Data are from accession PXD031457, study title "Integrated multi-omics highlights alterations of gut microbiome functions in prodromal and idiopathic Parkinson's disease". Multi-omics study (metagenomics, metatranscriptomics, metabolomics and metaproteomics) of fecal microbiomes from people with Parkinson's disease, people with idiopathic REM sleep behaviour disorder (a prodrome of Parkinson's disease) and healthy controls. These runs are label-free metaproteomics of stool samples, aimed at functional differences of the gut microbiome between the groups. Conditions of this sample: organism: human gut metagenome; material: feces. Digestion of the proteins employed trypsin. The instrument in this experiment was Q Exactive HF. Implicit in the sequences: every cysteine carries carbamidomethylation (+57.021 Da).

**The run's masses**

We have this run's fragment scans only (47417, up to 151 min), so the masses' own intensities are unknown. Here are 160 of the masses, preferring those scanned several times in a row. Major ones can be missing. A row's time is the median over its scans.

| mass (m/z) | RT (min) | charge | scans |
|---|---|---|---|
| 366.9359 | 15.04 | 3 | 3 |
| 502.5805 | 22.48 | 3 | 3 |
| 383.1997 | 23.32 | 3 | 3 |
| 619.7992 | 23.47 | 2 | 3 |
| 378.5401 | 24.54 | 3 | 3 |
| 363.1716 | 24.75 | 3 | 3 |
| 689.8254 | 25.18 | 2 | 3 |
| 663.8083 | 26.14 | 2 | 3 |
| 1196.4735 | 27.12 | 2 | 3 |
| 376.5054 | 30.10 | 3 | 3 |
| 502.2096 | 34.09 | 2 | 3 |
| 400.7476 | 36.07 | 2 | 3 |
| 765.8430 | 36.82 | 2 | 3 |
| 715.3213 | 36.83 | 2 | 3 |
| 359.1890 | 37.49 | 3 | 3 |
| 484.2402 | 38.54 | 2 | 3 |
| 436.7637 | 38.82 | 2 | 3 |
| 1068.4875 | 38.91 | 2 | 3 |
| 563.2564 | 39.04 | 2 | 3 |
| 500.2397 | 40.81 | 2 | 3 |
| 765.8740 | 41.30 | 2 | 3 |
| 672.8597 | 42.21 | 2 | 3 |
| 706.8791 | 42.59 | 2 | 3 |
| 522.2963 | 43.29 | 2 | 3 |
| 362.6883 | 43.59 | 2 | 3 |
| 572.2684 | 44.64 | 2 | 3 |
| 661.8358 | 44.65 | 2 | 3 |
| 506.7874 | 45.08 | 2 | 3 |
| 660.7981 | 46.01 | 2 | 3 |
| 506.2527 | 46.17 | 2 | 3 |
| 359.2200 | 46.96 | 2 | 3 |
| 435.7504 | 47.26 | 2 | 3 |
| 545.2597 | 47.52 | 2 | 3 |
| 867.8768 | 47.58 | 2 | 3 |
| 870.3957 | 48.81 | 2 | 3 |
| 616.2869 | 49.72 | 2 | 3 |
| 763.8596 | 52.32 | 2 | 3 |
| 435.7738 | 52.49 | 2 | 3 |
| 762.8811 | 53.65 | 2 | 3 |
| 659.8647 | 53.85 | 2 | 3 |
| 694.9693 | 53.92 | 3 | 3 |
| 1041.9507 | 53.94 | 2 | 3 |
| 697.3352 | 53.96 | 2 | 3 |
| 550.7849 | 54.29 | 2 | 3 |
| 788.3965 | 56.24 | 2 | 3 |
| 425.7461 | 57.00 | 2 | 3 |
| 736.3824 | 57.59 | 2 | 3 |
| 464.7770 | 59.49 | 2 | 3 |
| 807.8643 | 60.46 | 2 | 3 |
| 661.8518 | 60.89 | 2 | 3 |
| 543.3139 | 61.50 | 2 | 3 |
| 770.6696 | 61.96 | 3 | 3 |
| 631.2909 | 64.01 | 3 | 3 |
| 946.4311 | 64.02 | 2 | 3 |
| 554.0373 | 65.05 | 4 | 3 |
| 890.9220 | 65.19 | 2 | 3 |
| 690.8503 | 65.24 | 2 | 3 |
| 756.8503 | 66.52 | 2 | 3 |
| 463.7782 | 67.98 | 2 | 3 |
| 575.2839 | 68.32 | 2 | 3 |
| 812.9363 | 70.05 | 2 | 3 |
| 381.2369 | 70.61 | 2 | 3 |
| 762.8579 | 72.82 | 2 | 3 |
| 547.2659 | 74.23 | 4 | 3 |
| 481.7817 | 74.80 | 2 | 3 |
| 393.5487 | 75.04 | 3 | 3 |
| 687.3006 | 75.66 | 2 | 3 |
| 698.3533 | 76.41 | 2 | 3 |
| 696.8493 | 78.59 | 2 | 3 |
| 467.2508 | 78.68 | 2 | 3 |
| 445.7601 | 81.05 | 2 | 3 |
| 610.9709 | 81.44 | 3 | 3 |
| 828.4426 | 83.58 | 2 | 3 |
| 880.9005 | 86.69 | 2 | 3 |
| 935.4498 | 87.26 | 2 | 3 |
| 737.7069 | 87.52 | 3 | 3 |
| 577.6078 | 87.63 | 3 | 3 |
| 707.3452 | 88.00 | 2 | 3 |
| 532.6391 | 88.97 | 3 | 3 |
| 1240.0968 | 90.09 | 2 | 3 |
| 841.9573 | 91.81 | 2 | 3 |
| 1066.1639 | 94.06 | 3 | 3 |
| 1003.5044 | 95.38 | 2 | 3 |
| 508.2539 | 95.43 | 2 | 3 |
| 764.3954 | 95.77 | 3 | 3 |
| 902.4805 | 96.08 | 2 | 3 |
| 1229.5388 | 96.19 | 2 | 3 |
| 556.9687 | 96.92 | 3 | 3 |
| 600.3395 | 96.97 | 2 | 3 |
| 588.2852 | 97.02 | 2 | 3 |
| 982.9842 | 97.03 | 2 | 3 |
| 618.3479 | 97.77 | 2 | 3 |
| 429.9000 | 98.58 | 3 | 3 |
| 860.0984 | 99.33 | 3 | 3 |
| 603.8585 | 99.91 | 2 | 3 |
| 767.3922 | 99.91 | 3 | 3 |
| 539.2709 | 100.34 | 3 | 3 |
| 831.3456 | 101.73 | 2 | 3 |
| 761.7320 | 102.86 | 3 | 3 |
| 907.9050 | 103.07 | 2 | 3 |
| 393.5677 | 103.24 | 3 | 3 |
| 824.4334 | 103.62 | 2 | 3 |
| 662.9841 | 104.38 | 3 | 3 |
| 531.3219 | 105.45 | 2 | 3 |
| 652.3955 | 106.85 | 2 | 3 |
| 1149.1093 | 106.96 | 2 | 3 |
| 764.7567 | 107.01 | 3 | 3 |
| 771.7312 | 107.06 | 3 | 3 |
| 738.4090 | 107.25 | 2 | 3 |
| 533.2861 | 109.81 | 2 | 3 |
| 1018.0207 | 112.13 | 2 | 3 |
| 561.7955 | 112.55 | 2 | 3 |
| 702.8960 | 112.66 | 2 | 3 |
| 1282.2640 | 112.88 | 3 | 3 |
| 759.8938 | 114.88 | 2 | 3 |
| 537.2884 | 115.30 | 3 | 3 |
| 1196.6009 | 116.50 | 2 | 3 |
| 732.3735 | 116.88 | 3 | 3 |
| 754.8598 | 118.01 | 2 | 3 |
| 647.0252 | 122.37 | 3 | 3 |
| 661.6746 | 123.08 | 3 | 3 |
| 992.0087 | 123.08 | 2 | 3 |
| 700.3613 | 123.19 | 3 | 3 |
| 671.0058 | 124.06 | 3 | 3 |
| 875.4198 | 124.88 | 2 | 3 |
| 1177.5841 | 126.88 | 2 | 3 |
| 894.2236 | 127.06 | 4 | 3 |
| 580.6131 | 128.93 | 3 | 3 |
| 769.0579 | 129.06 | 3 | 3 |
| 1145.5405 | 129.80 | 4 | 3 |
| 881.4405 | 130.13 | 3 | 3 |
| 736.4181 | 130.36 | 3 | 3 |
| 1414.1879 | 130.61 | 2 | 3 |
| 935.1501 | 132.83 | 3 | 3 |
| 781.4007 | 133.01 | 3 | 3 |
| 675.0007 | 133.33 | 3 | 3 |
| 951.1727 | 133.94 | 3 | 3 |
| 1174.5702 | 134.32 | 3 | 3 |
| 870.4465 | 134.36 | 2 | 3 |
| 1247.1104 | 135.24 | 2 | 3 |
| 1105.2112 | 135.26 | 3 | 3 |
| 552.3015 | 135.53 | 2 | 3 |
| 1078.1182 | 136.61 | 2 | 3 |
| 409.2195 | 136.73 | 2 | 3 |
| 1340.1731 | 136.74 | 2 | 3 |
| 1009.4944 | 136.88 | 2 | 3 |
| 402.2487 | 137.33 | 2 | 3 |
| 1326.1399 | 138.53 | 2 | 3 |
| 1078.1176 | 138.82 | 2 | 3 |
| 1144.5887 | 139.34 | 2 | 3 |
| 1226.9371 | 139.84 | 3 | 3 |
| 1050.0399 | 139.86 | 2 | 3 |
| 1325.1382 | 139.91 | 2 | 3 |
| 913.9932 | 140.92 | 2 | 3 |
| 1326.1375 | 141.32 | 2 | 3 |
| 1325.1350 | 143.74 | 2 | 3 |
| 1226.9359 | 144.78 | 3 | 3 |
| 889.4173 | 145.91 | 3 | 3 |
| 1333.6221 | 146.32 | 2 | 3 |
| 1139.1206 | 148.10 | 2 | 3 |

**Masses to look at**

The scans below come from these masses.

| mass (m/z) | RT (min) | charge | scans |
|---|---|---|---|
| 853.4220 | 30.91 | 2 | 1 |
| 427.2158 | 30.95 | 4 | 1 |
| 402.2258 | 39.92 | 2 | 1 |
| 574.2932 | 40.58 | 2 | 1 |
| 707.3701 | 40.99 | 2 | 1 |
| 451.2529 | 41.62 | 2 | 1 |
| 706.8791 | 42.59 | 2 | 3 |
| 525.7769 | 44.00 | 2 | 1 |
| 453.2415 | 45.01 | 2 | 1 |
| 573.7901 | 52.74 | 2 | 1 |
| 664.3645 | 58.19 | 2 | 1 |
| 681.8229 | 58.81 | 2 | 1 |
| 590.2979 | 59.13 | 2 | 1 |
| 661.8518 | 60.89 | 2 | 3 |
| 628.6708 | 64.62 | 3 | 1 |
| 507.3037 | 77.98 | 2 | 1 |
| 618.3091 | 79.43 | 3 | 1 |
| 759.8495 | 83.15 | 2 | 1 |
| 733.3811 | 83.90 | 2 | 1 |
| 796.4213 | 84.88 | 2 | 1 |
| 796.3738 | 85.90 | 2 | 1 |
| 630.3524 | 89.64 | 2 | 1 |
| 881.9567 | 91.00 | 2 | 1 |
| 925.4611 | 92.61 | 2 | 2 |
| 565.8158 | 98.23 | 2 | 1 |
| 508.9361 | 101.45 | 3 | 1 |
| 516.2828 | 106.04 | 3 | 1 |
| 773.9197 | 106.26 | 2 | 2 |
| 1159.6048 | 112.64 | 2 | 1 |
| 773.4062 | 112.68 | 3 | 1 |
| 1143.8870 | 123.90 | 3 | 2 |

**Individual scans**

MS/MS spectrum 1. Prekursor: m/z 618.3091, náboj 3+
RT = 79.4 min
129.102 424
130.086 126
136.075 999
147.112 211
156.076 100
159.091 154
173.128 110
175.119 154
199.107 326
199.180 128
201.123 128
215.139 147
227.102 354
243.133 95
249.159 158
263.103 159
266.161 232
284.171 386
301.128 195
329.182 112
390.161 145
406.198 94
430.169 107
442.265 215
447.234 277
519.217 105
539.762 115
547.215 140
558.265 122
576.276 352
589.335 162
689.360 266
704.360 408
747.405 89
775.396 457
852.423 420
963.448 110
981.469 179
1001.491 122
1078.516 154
Assignment: KAEIFDAPEYIEYHK
Reliability: very strong
Fragment assignments: 129.10 y1-H2O+ | 130.09 y1-NH3+ | 136.08 Y immonium | 147.11 y1+ | 199.11 PE-CO internal | 215.14 EI-CO internal | 227.10 PE internal | 243.13 EI internal | 263.10 FD internal | 266.16 y2-H2O+ | 284.17 y2+ | 301.13 YH internal | 329.18 b3+ | 406.20 EYI internal | 430.17 EYH internal | 442.27 b4+ | 447.23 y3+ | 539.76 y8++ | 558.27 y4-H2O+ | 576.28 y4+ | 589.34 b5+ | 689.36 y5+ | 704.36 b6+ | 747.41 a7+ | 775.40 b7+ | 852.42 y6+ | 963.45 y7-H2O+ | 981.47 y7+ | 1001.49 b9+ | 1078.52 y8+

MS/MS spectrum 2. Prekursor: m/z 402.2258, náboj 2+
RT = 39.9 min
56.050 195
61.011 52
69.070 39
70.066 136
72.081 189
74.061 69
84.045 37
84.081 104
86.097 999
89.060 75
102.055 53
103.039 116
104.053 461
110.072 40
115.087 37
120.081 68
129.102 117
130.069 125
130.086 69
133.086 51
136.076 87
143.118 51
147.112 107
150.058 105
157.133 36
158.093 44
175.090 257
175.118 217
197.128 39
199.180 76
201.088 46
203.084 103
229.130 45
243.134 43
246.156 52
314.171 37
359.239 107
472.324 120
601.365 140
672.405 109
Assignment: MAEIIAR
Reliability: strong
Fragment assignments: 84.05 E-H2O immonium | 86.10 L/I immonium | 102.06 E immonium | 104.05 M immonium | 158.09 y1-NH3+ | 175.09 a2+ | 175.12 y1+ | 201.09 AE internal | 203.08 b2+ | 229.13 y2-NH3+ | 243.13 EI internal | 246.16 y2+ | 314.17 AEI internal | 359.24 y3+ | 472.32 y4+ | 601.37 y5+ | 672.41 y6+

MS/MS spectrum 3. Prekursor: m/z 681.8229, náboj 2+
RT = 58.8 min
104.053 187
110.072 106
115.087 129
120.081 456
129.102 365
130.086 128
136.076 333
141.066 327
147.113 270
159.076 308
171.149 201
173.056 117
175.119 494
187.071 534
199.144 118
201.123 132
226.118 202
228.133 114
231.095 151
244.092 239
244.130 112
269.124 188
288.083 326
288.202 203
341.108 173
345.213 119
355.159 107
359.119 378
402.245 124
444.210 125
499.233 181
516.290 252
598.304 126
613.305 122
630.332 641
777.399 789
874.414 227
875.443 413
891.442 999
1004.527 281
Assignment: ADGDLNFNNNLR
Reliability: very strong
Fragment assignments: 120.08 F immonium | 159.08 a2+ | 173.06 DG internal | 175.12 y1+ | 187.07 b2+ | 228.13 LN internal | 244.09 b3+ | 288.08 DGD internal | 288.20 y2+ | 341.11 b4-H2O+ | 359.12 b4+ | 402.25 y3+ | 516.29 y4+ | 613.31 y5-NH3+ | 630.33 y5+ | 777.40 y6+ | 874.41 y7-NH3+ | 891.44 y7+ | 1004.53 y8+

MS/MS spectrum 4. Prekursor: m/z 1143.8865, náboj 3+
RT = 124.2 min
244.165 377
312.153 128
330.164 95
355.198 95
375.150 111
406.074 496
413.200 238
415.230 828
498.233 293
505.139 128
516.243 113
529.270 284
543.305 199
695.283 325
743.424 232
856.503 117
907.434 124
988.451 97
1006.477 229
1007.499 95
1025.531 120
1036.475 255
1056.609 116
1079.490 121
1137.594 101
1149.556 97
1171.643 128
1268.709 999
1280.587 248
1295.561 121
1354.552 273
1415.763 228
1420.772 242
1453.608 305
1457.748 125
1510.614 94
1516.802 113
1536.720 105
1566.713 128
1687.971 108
Assignment: TGDTLCDEDHPIVLESMTFPDTVISIAVEPK
Reliability: strong
Fragment assignments: 244.17 y2+ | 312.15 DTL-H2O internal | 330.16 DTL internal | 355.20 y3-H2O+ | 375.15 b4+ | 413.20 PDTV internal | 543.31 y5+ | 743.42 y7+ | 856.50 y8+ | 1056.61 y10+ | 1171.64 y11+ | 1268.71 y12+ | 1354.55 b12+ | 1415.76 y13+ | 1453.61 b13+ | 1516.80 y14+ | 1566.71 b14+

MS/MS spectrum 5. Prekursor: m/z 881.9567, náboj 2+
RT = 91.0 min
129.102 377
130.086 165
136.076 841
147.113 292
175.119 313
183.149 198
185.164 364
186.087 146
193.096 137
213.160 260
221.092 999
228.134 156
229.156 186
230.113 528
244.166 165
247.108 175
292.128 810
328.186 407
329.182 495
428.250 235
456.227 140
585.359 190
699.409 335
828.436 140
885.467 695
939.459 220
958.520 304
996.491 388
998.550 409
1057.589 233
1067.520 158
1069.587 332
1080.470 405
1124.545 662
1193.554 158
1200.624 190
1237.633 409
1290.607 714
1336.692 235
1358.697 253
Assignment: not identified

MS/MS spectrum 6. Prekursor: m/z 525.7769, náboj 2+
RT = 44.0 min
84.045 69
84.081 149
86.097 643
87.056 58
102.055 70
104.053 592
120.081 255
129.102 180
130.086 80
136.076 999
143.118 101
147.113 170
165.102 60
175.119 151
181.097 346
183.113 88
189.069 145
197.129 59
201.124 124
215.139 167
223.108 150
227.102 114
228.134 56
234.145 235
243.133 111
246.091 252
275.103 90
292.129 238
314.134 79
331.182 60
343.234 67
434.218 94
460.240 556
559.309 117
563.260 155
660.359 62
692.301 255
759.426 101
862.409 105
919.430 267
Assignment: LEAYVDNVK
Reliability: strong
Fragment assignments: 84.05 E-H2O immonium | 84.08 K-NH3 immonium | 86.10 L/I immonium | 87.06 N immonium | 102.06 E immonium | 129.10 y1-H2O+ | 130.09 y1-NH3+ | 136.08 Y immonium | 147.11 y1+ | 215.14 a2+ | 243.13 b2+
Apparently also in the isolation window: MGGLEEMQR, charge 2, m/z 525.74; its peaks: 175.12 y1+ | 189.07 b2+ | 246.09 b3+ | 434.22 y3+ | 563.26 y4+ | 692.30 y5+ | 862.41 y7+ | 919.43 y8+

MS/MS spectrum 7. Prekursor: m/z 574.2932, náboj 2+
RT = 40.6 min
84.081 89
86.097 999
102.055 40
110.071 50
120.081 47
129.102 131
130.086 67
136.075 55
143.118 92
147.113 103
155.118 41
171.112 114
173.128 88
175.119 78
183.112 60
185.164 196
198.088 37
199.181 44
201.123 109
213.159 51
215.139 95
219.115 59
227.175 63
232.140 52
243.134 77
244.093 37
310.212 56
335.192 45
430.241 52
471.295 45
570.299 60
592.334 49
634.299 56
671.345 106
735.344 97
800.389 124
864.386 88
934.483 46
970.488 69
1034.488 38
Assignment: IGIETGM(ox)GPTR
Reliability: very strong
Fragment assignments: 86.10 L/I immonium | 102.06 E immonium | 143.12 a2+ | 171.11 b2+ | 175.12 y1+ | 215.14 IE-CO internal | 243.13 IE internal | 430.24 y4+ | 570.30 y6-CH4SO+ | 634.30 y6+ | 671.35 y7-CH4SO+ | 735.34 y7+ | 800.39 y8-CH4SO+ | 864.39 y8+ | 970.49 y10-CH4SO+ | 1034.49 y10+

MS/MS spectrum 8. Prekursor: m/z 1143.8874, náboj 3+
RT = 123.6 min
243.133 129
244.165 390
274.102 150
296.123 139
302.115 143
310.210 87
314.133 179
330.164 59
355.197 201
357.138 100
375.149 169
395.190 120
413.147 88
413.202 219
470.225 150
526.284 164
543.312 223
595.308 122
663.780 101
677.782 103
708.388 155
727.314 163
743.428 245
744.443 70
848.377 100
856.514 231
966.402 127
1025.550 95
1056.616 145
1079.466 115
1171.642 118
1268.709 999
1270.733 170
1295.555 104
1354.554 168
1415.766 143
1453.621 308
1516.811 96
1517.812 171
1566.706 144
Same precursor as scan 4. Shared peaks include that scan's y2+, y5+, y7+, y8+, y11+, y12+, y13+ and y14+.
Assignment: TGDTLCDEDHPIVLESMTFPDTVISIAVEPK
Reliability: very strong
Fragment assignments: 243.13 LE internal | 244.17 y2+ | 274.10 b3+ | 296.12 PDT-H2O internal | 310.21 PIV internal | 314.13 PDT internal | 330.16 DTL internal | 355.20 y3-H2O+ | 357.14 b4-H2O+ | 375.15 b4+ | 413.20 PDTV internal | 470.23 b5-H2O+ | 526.28 y5-NH3+ | 543.31 y5+ | 677.78 b12++ | 708.39 y13++ | 727.31 b13++ | 743.43 y7+ | 848.38 b15++ | 856.51 y8+ | 1171.64 y11+ | 1268.71 y12+ | 1354.55 b12+ | 1415.77 y13+ | 1453.62 b13+ | 1516.81 y14+ | 1517.81 y14+ isotope | 1566.71 b14+

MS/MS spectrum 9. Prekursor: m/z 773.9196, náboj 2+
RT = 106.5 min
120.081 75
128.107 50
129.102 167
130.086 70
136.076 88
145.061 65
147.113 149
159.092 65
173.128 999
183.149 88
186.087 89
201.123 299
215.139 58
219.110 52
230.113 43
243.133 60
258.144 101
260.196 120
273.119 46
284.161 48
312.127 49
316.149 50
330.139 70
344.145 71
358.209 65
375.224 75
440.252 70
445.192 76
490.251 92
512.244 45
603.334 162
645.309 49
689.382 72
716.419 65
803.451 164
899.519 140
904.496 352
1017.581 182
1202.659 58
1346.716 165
Assignment: TVGSGQITSILDDIK
Reliability: very strong
Fragment assignments: 129.10 y1-H2O+ | 130.09 y1-NH3+ | 145.06 GS internal | 147.11 y1+ | 173.13 a2+ | 186.09 GQ internal | 201.12 b2+ | 215.14 IT internal | 258.14 b3+ | 260.20 y2+ | 273.12 SGQ internal | 330.14 GSGQ internal | 344.15 LDD internal | 375.22 y3+ | 490.25 y4+ | 512.24 b6-H2O+ | 603.33 y5+ | 716.42 y6+ | 803.45 y7+ | 904.50 y8+ | 1017.58 y9+ | 1202.66 y11+ | 1346.72 y13+

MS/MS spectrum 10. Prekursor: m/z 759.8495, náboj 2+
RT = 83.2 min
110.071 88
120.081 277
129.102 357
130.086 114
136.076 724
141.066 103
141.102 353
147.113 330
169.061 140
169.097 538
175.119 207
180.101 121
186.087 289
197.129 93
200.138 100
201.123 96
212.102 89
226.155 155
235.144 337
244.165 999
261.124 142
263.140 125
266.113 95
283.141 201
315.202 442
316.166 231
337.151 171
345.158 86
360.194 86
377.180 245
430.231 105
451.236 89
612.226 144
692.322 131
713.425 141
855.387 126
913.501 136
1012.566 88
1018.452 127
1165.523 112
Assignment: ANPAFYYGEFDPK
Reliability: very strong
Fragment assignments: 120.08 F immonium | 129.10 y1-H2O+ | 130.09 y1-NH3+ | 136.08 Y immonium | 141.10 PA-CO internal | 147.11 y1+ | 169.06 b2-NH3+ | 169.10 PA internal | 186.09 b2+ | 212.10 NP internal | 226.16 y2-H2O+ | 244.17 y2+ | 266.11 b3-NH3+ | 283.14 b3+ | 316.17 PAF internal | 337.15 b4-NH3+ | 692.32 y6+ | 855.39 y7+ | 1018.45 y8+ | 1165.52 y9+

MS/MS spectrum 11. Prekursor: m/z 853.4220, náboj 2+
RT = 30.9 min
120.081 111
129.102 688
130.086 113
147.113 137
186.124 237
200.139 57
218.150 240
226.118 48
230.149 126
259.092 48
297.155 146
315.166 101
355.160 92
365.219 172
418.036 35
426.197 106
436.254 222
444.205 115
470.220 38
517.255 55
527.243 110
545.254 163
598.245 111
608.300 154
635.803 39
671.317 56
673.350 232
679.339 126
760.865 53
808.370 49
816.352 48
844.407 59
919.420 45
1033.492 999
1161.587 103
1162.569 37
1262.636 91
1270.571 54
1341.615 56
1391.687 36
Assignment: GKEETKPQEAGDAFAK
Reliability: very strong
Fragment assignments: 120.08 F immonium | 129.10 y1-H2O+ | 130.09 y1-NH3+ | 147.11 y1+ | 186.12 b2+ | 200.14 y2-H2O+ | 218.15 y2+ | 226.12 PQ internal | 230.15 TK internal | 259.09 EE internal | 297.16 b3-H2O+ | 315.17 b3+ | 355.16 PQE internal | 365.22 y3+ | 426.20 b4-H2O+ | 436.25 y4+ | 444.21 b4+ | 517.26 y10++ | 527.24 b5-H2O+ | 545.25 b5+ | 598.25 PQEAGD internal | 608.30 y6+ | 635.80 b12++ | 671.32 b13++ | 673.35 b6+ | 679.34 y7+ | 760.87 y14++ | 844.41 prec-H2O++ | 919.42 y9-NH3+ | 1033.49 y10+ | 1161.59 y11+ | 1262.64 y12+ | 1341.62 b13+ | 1391.69 y13+

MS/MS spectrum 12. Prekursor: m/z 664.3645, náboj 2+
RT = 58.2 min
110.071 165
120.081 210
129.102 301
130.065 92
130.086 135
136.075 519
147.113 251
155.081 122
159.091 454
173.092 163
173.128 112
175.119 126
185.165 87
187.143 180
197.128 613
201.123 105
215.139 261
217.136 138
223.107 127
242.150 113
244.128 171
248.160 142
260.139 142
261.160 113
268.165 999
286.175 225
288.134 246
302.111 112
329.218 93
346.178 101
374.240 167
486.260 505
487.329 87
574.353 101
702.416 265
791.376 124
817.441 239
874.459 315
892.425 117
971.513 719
Assignment: LTAAPGN(deam)GASIGGLK
Reliability: very strong
Fragment assignments: 129.10 y1-H2O+ | 130.09 y1-NH3+ | 147.11 y1+ | 155.08 PG internal | 173.09 TA internal | 173.13 SI-CO internal | 187.14 a2+ | 197.13 b2-H2O+ | 201.12 SI internal | 215.14 b2+ | 244.13 TAA internal | 268.17 b3-H2O+ | 286.18 b3+ | 374.24 y4+ | 486.26 y11++ | 574.35 y6+ | 702.42 y8+ | 817.44 y9+ | 874.46 y10+ | 971.51 y11+

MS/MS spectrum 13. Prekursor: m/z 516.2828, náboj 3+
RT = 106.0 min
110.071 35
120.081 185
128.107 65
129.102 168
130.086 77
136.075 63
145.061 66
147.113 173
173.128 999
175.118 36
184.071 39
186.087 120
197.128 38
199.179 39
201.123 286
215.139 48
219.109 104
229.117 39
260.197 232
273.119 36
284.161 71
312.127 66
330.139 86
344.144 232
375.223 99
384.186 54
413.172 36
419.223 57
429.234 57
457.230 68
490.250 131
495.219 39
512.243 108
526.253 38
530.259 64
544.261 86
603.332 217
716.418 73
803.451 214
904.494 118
Same neutral mass as scan 9, at another charge and at about the same time. Shared peaks include scan 9's y1+, y2+, y3+, y4+, y5+, y6+, y7+ and y8+.
Assignment: TVGSGQITSILDDIK
Reliability: very strong
Fragment assignments: 129.10 y1-H2O+ | 130.09 y1-NH3+ | 145.06 GS internal | 147.11 y1+ | 173.13 a2+ | 186.09 GQ internal | 197.13 IT-H2O internal | 201.12 b2+ | 215.14 IT internal | 229.12 LD internal | 260.20 y2+ | 273.12 SGQ internal | 330.14 GSGQ internal | 344.14 LDD internal | 375.22 y3+ | 384.19 b5-H2O+ | 429.23 SILD internal | 457.23 ILDD internal | 490.25 y4+ | 512.24 b6-H2O+ | 530.26 b6+ | 603.33 y5+ | 716.42 y6+ | 803.45 y7+ | 904.49 y8+

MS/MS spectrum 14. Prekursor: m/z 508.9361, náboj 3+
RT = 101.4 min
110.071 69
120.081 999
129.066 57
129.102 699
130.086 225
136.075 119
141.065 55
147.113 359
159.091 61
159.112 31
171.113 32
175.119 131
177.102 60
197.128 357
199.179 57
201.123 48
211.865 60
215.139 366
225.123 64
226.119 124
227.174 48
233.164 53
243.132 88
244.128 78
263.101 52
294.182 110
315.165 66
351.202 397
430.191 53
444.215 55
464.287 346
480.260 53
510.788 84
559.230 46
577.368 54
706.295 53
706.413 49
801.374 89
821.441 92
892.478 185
Assignment: ELFDKADEILGFK
Reliability: very strong
Fragment assignments: 120.08 F immonium | 129.10 y1-H2O+ | 130.09 y1-NH3+ | 147.11 y1+ | 171.11 LG internal | 199.18 IL-CO internal | 215.14 a2+ | 225.12 b2-H2O+ | 227.17 IL internal | 243.13 b2+ | 244.13 DK internal | 263.10 FD internal | 294.18 y2+ | 315.17 DKA internal | 351.20 y3+ | 430.19 DKAD internal | 464.29 y4+ | 510.79 y9++ | 577.37 y5+ | 706.41 y6+ | 801.37 b7-H2O+ | 821.44 y7+ | 892.48 y8+

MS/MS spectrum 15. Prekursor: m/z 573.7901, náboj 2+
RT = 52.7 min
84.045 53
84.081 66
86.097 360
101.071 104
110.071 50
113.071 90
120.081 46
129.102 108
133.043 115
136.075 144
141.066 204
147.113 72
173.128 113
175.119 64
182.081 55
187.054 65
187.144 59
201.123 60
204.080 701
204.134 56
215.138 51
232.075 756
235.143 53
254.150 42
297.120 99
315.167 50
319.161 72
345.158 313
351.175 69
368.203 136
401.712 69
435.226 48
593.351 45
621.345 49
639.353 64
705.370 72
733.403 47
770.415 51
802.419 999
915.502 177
Assignment: CALPNRPGVY
Reliability: strong
Fragment assignments: 86.10 L/I immonium | 133.04 a1+ | 136.08 Y immonium | 182.08 y1+ | 204.08 a2+ | 232.08 b2+ | 254.15 PGV internal | 345.16 b3+ | 368.20 PNR internal | 401.71 y7++ | 435.23 y4+ | 621.35 PNRPGV internal | 705.37 y6+ | 802.42 y7+ | 915.50 y8+

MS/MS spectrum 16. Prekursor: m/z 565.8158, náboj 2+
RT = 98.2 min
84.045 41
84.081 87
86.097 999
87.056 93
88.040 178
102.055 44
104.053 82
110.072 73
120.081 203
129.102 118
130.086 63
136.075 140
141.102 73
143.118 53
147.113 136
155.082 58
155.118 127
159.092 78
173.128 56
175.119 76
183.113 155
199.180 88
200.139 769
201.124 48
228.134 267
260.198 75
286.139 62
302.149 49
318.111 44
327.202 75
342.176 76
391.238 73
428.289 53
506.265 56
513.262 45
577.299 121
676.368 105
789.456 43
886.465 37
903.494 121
Assignment: NINLVADMLK
Reliability: very strong
Fragment assignments: 84.08 K-NH3 immonium | 86.10 L/I immonium | 87.06 a1+ | 88.04 D immonium | 104.05 M immonium | 129.10 y1-H2O+ | 130.09 y1-NH3+ | 147.11 y1+ | 200.14 a2+ | 228.13 b2+ | 260.20 y2+ | 286.14 VAD internal | 318.11 ADM internal | 327.20 NLV internal | 342.18 b3+ | 391.24 y3+ | 506.27 y4+ | 577.30 y5+ | 676.37 y6+ | 789.46 y7+ | 886.47 y8-NH3+ | 903.49 y8+

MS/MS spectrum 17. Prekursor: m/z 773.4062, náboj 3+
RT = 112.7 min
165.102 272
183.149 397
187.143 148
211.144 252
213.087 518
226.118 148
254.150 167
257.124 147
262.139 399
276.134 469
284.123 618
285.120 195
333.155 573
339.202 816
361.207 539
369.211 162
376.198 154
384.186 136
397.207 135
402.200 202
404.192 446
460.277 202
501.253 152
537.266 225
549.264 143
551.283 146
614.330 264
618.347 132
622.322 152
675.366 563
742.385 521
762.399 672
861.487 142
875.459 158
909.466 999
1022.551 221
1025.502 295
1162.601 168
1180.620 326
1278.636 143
Assignment: FQGAPIQPDAIGTIFSGSAVVDK
Reliability: very strong
Fragment assignments: 183.15 PI-CO internal | 211.14 PI internal | 213.09 PD internal | 226.12 QP internal | 257.12 QGA internal | 262.14 y2+ | 276.13 b2+ | 284.12 PDA internal | 333.16 b3+ | 339.20 PIQ internal | 361.21 y3+ | 376.20 a4+ | 397.21 PDAI internal | 404.19 b4+ | 460.28 y4+ | 551.28 PIQPD internal | 614.33 b6+ | 618.35 y6+ | 622.32 PIQPDA internal | 675.37 y7+ | 742.39 b7+ | 762.40 y8+ | 909.47 y9+ | 1022.55 y10+ | 1025.50 b10+ | 1162.60 y12-H2O+ | 1180.62 y12+ | 1278.64 b13-H2O+

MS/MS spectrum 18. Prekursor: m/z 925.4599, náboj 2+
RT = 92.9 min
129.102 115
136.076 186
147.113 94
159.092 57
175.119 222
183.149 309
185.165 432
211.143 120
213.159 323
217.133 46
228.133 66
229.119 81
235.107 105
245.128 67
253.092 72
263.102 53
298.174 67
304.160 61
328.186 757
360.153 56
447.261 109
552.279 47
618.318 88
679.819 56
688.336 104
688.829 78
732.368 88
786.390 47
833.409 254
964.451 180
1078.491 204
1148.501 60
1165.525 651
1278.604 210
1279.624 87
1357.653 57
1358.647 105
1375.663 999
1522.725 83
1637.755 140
Assignment: VIDFPISNMTNSNIER
Reliability: very strong
Fragment assignments: 175.12 y1+ | 183.15 PI-CO internal | 185.17 a2+ | 211.14 PI internal | 213.16 b2+ | 217.13 FP-CO internal | 228.13 NI internal | 229.12 ID internal | 235.11 DF-CO internal | 245.13 FP internal | 263.10 DF internal | 298.17 PIS internal | 304.16 y2+ | 328.19 b3+ | 360.15 DFP internal | 618.32 y5+ | 679.82 y12-NH3++ | 688.34 y12++ | 732.37 y6+ | 833.41 y7+ | 964.45 y8+ | 1078.49 y9+ | 1148.50 y10-NH3+ | 1165.53 y10+ | 1278.60 y11+ | 1357.65 y12-H2O+ | 1358.65 y12-NH3+ | 1375.66 y12+ | 1522.73 y13+ | 1637.76 y14+

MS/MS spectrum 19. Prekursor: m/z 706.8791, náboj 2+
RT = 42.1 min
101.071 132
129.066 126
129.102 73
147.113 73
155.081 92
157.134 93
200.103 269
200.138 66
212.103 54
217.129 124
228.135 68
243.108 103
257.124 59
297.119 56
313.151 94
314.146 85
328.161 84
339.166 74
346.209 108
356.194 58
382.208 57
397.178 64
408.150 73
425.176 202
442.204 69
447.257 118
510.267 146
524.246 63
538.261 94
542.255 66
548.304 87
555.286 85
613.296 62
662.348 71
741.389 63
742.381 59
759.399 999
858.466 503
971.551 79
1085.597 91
Assignment: AGAQNIVPNTTGAAK
Reliability: very strong
Fragment assignments: 101.07 a2+ | 129.07 b2+ | 129.10 y1-H2O+ | 147.11 y1+ | 200.10 b3+ | 200.14 y2-H2O+ | 212.10 PN internal | 228.14 NI internal | 243.11 QN internal | 257.12 GAQ internal | 313.15 PNT internal | 314.15 AQN internal | 328.16 b4+ | 346.21 y4+ | 356.19 QNI internal | 425.18 b5-NH3+ | 442.20 b5+ | 447.26 y5+ | 538.26 b6-NH3+ | 542.26 PNTTGA internal | 548.30 y6+ | 555.29 b6+ | 662.35 y7+ | 741.39 y8-H2O+ | 759.40 y8+ | 858.47 y9+ | 971.55 y10+ | 1085.60 y11+

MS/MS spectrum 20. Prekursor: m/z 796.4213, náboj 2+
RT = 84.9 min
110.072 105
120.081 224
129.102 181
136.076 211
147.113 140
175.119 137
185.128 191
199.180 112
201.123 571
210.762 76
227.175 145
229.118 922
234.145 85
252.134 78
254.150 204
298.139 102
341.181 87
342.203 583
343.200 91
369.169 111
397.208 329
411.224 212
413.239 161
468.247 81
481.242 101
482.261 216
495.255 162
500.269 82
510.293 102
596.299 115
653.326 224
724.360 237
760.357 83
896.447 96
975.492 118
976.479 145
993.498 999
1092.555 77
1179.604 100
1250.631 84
Assignment: DLLASVPTAAGTNFSK
Reliability: very strong
Fragment assignments: 120.08 F immonium | 129.10 y1-H2O+ | 147.11 y1+ | 185.13 LA internal | 199.18 LL-CO internal | 201.12 a2+ | 227.18 LL internal | 229.12 b2+ | 234.15 y2+ | 341.18 PTAA internal | 342.20 b3+ | 413.24 b4+ | 482.26 b5-H2O+ | 495.26 y4+ | 500.27 b5+ | 596.30 y5+ | 653.33 y6+ | 724.36 y7+ | 896.45 y9+ | 975.49 y10-H2O+ | 976.48 y10-NH3+ | 993.50 y10+ | 1092.56 y11+ | 1179.60 y12+ | 1250.63 y13+

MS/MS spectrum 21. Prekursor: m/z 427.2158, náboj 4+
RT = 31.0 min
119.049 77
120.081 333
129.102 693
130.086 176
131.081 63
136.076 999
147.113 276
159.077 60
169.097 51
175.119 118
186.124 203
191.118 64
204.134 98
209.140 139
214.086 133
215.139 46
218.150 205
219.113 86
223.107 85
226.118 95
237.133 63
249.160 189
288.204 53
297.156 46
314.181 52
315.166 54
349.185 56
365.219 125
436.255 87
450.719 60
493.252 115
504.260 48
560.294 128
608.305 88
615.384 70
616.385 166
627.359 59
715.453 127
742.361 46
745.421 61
The same neutral mass as scan 11, in a different charge state and at about the same time. The peaks in common include that scan's b2+, b3+, y1+, y2+, y3+, y4+ and y6+.
Assignment: GKEETKPQEAGDAFAK
Reliability: strong
Fragment assignments: 120.08 F immonium | 129.10 y1-H2O+ | 130.09 y1-NH3+ | 147.11 y1+ | 169.10 b2-NH3+ | 186.12 b2+ | 218.15 y2+ | 297.16 b3-H2O+ | 315.17 b3+ | 365.22 y3+ | 436.26 y4+ | 608.31 y6+

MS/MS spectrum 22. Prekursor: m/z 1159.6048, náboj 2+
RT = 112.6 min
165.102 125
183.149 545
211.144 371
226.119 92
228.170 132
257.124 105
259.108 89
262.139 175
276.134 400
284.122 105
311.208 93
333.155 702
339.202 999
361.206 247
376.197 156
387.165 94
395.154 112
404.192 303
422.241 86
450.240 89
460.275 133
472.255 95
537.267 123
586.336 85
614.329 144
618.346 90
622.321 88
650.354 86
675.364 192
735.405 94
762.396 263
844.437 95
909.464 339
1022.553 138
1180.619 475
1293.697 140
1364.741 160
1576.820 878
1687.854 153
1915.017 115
The same neutral mass as scan 17, in a different charge state and at about the same time. The peaks in common include that scan's y3+, y4+, y6+, y7+, y8+, y9+, y10+ and y12+.
Assignment: FQGAPIQPDAIGTIFSGSAVVDK
Reliability: very strong
Fragment assignments: 183.15 PI-CO internal | 211.14 PI internal | 226.12 QP internal | 257.12 QGA internal | 259.11 b2-NH3+ | 262.14 y2+ | 276.13 b2+ | 284.12 PDA internal | 333.16 b3+ | 339.20 PIQ internal | 361.21 y3+ | 376.20 a4+ | 387.17 b4-NH3+ | 404.19 b4+ | 460.28 y4+ | 586.34 a6+ | 614.33 b6+ | 618.35 y6+ | 622.32 PIQPDA internal | 675.36 y7+ | 762.40 y8+ | 844.44 y17-NH3++ | 909.46 y9+ | 1022.55 y10+ | 1180.62 y12+ | 1293.70 y13+ | 1364.74 y14+ | 1576.82 y16+ | 1687.85 y17-NH3+ | 1915.02 y19+

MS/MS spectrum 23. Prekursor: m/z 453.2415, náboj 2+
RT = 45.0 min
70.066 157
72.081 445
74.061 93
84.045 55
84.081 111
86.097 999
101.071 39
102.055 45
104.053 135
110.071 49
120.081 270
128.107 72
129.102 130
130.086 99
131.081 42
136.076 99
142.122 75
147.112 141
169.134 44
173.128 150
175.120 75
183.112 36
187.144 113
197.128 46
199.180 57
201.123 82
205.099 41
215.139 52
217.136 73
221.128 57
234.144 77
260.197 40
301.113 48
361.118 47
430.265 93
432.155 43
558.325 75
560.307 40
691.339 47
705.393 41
Assignment: LTMNDAIK
Reliability: strong
Fragment assignments: 74.06 T immonium | 84.08 K-NH3 immonium | 86.10 L/I immonium | 104.05 M immonium | 129.10 y1-H2O+ | 130.09 y1-NH3+ | 147.11 y1+ | 187.14 a2+ | 197.13 b2-H2O+ | 215.14 b2+ | 260.20 y2+ | 301.11 NDA internal | 361.12 MND internal | 432.16 MNDA internal | 560.31 y5+ | 691.34 y6+

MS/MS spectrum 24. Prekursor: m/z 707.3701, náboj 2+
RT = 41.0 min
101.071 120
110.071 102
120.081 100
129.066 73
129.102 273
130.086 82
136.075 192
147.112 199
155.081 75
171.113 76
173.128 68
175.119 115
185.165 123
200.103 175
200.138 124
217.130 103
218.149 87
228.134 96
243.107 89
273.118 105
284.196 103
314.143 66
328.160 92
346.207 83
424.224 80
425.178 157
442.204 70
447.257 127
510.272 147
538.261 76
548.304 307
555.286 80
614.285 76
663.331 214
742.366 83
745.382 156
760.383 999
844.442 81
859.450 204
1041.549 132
Compared with scan 19, the neutral mass is about 0.98 Da heavier. Recurring here: scan 19's b3+, b4+, b5+, b6+, y1+, y4+, y5+ and y6+. Moved by the same mass: that scan's y7+ to 663.33, y8+ to 760.38, y9+ to 859.45.
Assignment: AGAQNIVPN(deam)TTGAAK
Reliability: very strong
Fragment assignments: 101.07 a2+ | 129.07 b2+ | 129.10 y1-H2O+ | 130.09 y1-NH3+ | 147.11 y1+ | 200.10 b3+ | 200.14 y2-H2O+ | 218.15 y2+ | 228.13 NI internal | 243.11 QN internal | 314.14 AQN internal | 328.16 b4+ | 346.21 y4+ | 425.18 b5-NH3+ | 442.20 b5+ | 447.26 y5+ | 538.26 b6-NH3+ | 548.30 y6+ | 555.29 b6+ | 663.33 y7+ | 742.37 y8-H2O+ | 760.38 y8+ | 859.45 y9+

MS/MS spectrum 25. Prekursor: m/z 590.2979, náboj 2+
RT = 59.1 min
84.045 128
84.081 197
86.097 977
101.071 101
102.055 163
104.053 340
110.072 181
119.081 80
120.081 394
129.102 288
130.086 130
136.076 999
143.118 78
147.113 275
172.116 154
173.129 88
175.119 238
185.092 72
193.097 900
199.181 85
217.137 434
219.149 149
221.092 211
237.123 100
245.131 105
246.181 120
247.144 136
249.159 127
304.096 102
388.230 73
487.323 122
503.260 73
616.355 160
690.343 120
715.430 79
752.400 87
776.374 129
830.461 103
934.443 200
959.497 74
Assignment: GYEDVEAGIVK
Reliability: very strong
Fragment assignments: 84.05 E-H2O immonium | 84.08 K-NH3 immonium | 86.10 L/I immonium | 102.06 E immonium | 129.10 y1-H2O+ | 130.09 y1-NH3+ | 136.08 Y immonium | 147.11 y1+ | 193.10 a2+ | 221.09 b2+ | 246.18 y2+ | 487.32 y5+ | 715.43 y7+ | 830.46 y8+ | 959.50 y9+

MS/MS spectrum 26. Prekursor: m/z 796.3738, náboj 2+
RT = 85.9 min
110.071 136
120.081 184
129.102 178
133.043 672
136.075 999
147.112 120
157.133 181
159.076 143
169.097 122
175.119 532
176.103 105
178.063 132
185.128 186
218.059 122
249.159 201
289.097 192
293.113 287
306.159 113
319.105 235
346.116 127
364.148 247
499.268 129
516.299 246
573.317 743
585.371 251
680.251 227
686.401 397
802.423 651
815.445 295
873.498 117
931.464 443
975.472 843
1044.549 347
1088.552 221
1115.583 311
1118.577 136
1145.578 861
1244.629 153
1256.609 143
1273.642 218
Assignment: TGCQGLCELGPLMR
Reliability: very strong
Fragment assignments: 133.04 C(cam) immonium | 159.08 b2+ | 175.12 y1+ | 218.06 GC internal | 289.10 CQ internal | 306.16 y2+ | 319.11 b3+ | 346.12 GCQ internal | 499.27 y4-NH3+ | 516.30 y4+ | 573.32 y5+ | 686.40 y6+ | 815.45 y7+ | 975.47 y8+ | 1088.55 y9+ | 1145.58 y10+ | 1256.61 y11-NH3+ | 1273.64 y11+
Apparently also in the isolation window: ALYEALEGCPVTIR, charge 2, m/z 796.41; its peaks: 185.13 b2+ | 585.37 y5+ | 802.42 y7+ | 931.46 y8+ | 1044.55 y9+ | 1115.58 y10+ | 1244.63 y11+

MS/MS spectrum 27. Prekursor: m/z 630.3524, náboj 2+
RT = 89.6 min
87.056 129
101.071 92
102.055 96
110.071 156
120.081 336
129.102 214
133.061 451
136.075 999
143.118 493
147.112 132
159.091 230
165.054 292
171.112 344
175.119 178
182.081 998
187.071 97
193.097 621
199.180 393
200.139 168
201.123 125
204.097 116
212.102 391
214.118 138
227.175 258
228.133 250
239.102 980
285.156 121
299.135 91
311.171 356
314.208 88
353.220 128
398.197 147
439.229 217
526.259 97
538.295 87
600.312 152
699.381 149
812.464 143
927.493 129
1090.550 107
Assignment: LLSPNVQVGIGY
Reliability: weak
Fragment assignments: 87.06 N immonium | 101.07 Q immonium | 136.08 Y immonium | 182.08 y1+ | 199.18 a2+ | 227.18 b2+ | 228.13 GIG internal | 239.10 y2+ | 285.16 QVG internal | 299.14 SPN internal | 311.17 PNV internal | 314.21 b3+ | 439.23 PNVQ internal | 538.30 PNVQV internal

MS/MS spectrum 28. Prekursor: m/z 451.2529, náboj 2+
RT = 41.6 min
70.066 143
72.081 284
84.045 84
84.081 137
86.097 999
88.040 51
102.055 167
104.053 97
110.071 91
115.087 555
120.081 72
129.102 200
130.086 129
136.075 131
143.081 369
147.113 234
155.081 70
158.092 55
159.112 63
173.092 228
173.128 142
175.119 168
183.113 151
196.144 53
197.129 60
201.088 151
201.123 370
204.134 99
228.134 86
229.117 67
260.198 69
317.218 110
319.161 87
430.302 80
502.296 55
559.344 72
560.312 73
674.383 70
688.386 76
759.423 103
Assignment: AAAEELGLK
Reliability: very strong
Fragment assignments: 84.05 E-H2O immonium | 84.08 K-NH3 immonium | 86.10 L/I immonium | 102.06 E immonium | 115.09 a2+ | 129.10 y1-H2O+ | 130.09 y1-NH3+ | 143.08 b2+ | 147.11 y1+ | 173.09 AE-CO internal | 201.09 AE internal | 260.20 y2+ | 317.22 y3+ | 430.30 y4+ | 559.34 y5+ | 688.39 y6+ | 759.42 y7+

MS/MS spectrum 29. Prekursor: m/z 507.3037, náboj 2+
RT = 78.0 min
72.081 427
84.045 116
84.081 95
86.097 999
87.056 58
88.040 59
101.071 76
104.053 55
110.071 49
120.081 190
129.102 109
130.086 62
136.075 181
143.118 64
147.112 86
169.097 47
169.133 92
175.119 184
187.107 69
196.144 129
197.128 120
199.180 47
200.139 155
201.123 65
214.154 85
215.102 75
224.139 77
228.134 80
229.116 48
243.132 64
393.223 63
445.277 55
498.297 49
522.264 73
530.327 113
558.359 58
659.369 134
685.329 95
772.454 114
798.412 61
Assignment: QLIELIER
Reliability: very strong
Fragment assignments: 84.05 E-H2O immonium | 86.10 L/I immonium | 101.07 a1+ | 175.12 y1+ | 214.15 a2+ | 224.14 b2-H2O+ | 498.30 prec-H2O++ | 530.33 y4+ | 659.37 y5+ | 772.45 y6+
Apparently also in the isolation window: VDLYEAFR, charge 2, m/z 506.76; its peaks: 215.10 b2+ | 393.22 y3+ | 522.26 y4+ | 685.33 y5+ | 798.41 y6+

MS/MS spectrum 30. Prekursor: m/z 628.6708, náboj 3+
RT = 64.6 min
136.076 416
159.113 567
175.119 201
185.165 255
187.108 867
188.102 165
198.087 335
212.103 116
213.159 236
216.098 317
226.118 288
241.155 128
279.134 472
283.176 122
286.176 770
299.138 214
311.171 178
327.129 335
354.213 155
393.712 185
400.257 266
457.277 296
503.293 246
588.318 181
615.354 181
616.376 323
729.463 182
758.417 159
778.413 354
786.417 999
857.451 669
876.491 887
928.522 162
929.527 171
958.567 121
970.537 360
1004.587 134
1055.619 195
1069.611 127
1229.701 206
Assignment: NTIPNDPQKPFVTSGIR
Reliability: strong
Fragment assignments: 175.12 y1+ | 188.10 a2+ | 198.09 b2-H2O+ | 216.10 b2+ | 311.17 b3-H2O+ | 327.13 PND internal | 354.21 PQK internal | 615.35 y11++ | 778.41 y14++ | 876.49 y8+ | 1004.59 y9+ | 1229.70 y11+

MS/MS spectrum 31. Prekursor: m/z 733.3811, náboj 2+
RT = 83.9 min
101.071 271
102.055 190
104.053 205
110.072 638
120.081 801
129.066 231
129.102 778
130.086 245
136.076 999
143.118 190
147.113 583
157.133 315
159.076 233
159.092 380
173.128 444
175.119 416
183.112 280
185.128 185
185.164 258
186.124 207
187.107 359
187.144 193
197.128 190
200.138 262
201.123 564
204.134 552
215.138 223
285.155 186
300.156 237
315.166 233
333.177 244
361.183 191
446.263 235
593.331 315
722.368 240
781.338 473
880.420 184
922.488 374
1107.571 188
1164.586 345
Assignment: ISTGGGASLEFLEGK
Reliability: very strong
Fragment assignments: 101.07 GA-CO internal | 102.06 E immonium | 120.08 F immonium | 129.07 GA internal | 129.10 y1-H2O+ | 130.09 y1-NH3+ | 147.11 y1+ | 159.08 TG internal | 173.13 a2+ | 183.11 b2-H2O+ | 186.12 y2-H2O+ | 187.11 y2-NH3+ | 201.12 b2+ | 204.13 y2+ | 300.16 LEG internal | 315.17 y3-H2O+ | 333.18 y3+ | 446.26 y4+ | 593.33 y5+ | 722.37 y6+ | 922.49 y8+ | 1107.57 y11+ | 1164.59 y12+

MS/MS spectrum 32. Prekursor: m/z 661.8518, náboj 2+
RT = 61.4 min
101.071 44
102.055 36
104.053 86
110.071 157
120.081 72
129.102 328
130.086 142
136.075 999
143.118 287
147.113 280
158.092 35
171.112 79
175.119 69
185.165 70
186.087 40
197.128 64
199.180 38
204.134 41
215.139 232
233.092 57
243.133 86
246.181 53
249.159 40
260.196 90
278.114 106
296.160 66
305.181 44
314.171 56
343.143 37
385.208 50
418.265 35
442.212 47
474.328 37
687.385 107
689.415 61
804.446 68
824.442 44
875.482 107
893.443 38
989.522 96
Assignment: GLYNADNTTIIK
Reliability: very strong
Fragment assignments: 129.10 y1-H2O+ | 130.09 y1-NH3+ | 136.08 Y immonium | 143.12 a2+ | 147.11 y1+ | 158.09 NA-CO internal | 171.11 b2+ | 186.09 NA internal | 197.13 TI-H2O internal | 215.14 TI internal | 260.20 y2+ | 278.11 YN internal | 474.33 y4+ | 689.42 y6+ | 804.45 y7+ | 875.48 y8+ | 989.52 y9+

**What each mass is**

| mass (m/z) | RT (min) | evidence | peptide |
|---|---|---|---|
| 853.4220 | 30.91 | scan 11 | GKEETKPQEAGDAFAK |
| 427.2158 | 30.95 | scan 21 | GKEETKPQEAGDAFAK |
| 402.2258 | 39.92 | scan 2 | MAEIIAR |
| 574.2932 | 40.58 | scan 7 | IGIETGM(ox)GPTR |
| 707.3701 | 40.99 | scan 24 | AGAQNIVPN(deam)TTGAAK |
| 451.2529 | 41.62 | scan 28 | AAAEELGLK |
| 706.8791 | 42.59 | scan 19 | AGAQNIVPNTTGAAK |
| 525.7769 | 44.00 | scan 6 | LEAYVDNVK |
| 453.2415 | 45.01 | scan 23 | LTMNDAIK |
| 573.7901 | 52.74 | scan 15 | CALPNRPGVY |
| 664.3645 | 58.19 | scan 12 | LTAAPGN(deam)GASIGGLK |
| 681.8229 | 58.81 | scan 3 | ADGDLNFNNNLR |
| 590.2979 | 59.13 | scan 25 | GYEDVEAGIVK |
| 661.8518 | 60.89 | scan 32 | GLYNADNTTIIK |
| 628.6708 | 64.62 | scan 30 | NTIPNDPQKPFVTSGIR |
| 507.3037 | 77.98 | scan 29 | QLIELIER |
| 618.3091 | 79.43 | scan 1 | KAEIFDAPEYIEYHK |
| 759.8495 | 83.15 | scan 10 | ANPAFYYGEFDPK |
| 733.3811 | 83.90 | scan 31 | ISTGGGASLEFLEGK |
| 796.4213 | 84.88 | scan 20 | DLLASVPTAAGTNFSK |
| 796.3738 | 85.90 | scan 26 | TGCQGLCELGPLMR |
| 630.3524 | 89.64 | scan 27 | LLSPNVQVGIGY (uncertain) |
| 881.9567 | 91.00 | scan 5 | unknown |
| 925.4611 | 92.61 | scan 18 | VIDFPISNMTNSNIER |
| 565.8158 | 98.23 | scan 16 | NINLVADMLK |
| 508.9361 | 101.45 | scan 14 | ELFDKADEILGFK |
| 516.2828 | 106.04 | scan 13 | TVGSGQITSILDDIK |
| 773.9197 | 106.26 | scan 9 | TVGSGQITSILDDIK |
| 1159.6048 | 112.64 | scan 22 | FQGAPIQPDAIGTIFSGSAVVDK |
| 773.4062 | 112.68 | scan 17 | FQGAPIQPDAIGTIFSGSAVVDK |
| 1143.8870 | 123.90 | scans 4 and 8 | TGDTLCDEDHPIVLESMTFPDTVISIAVEPK |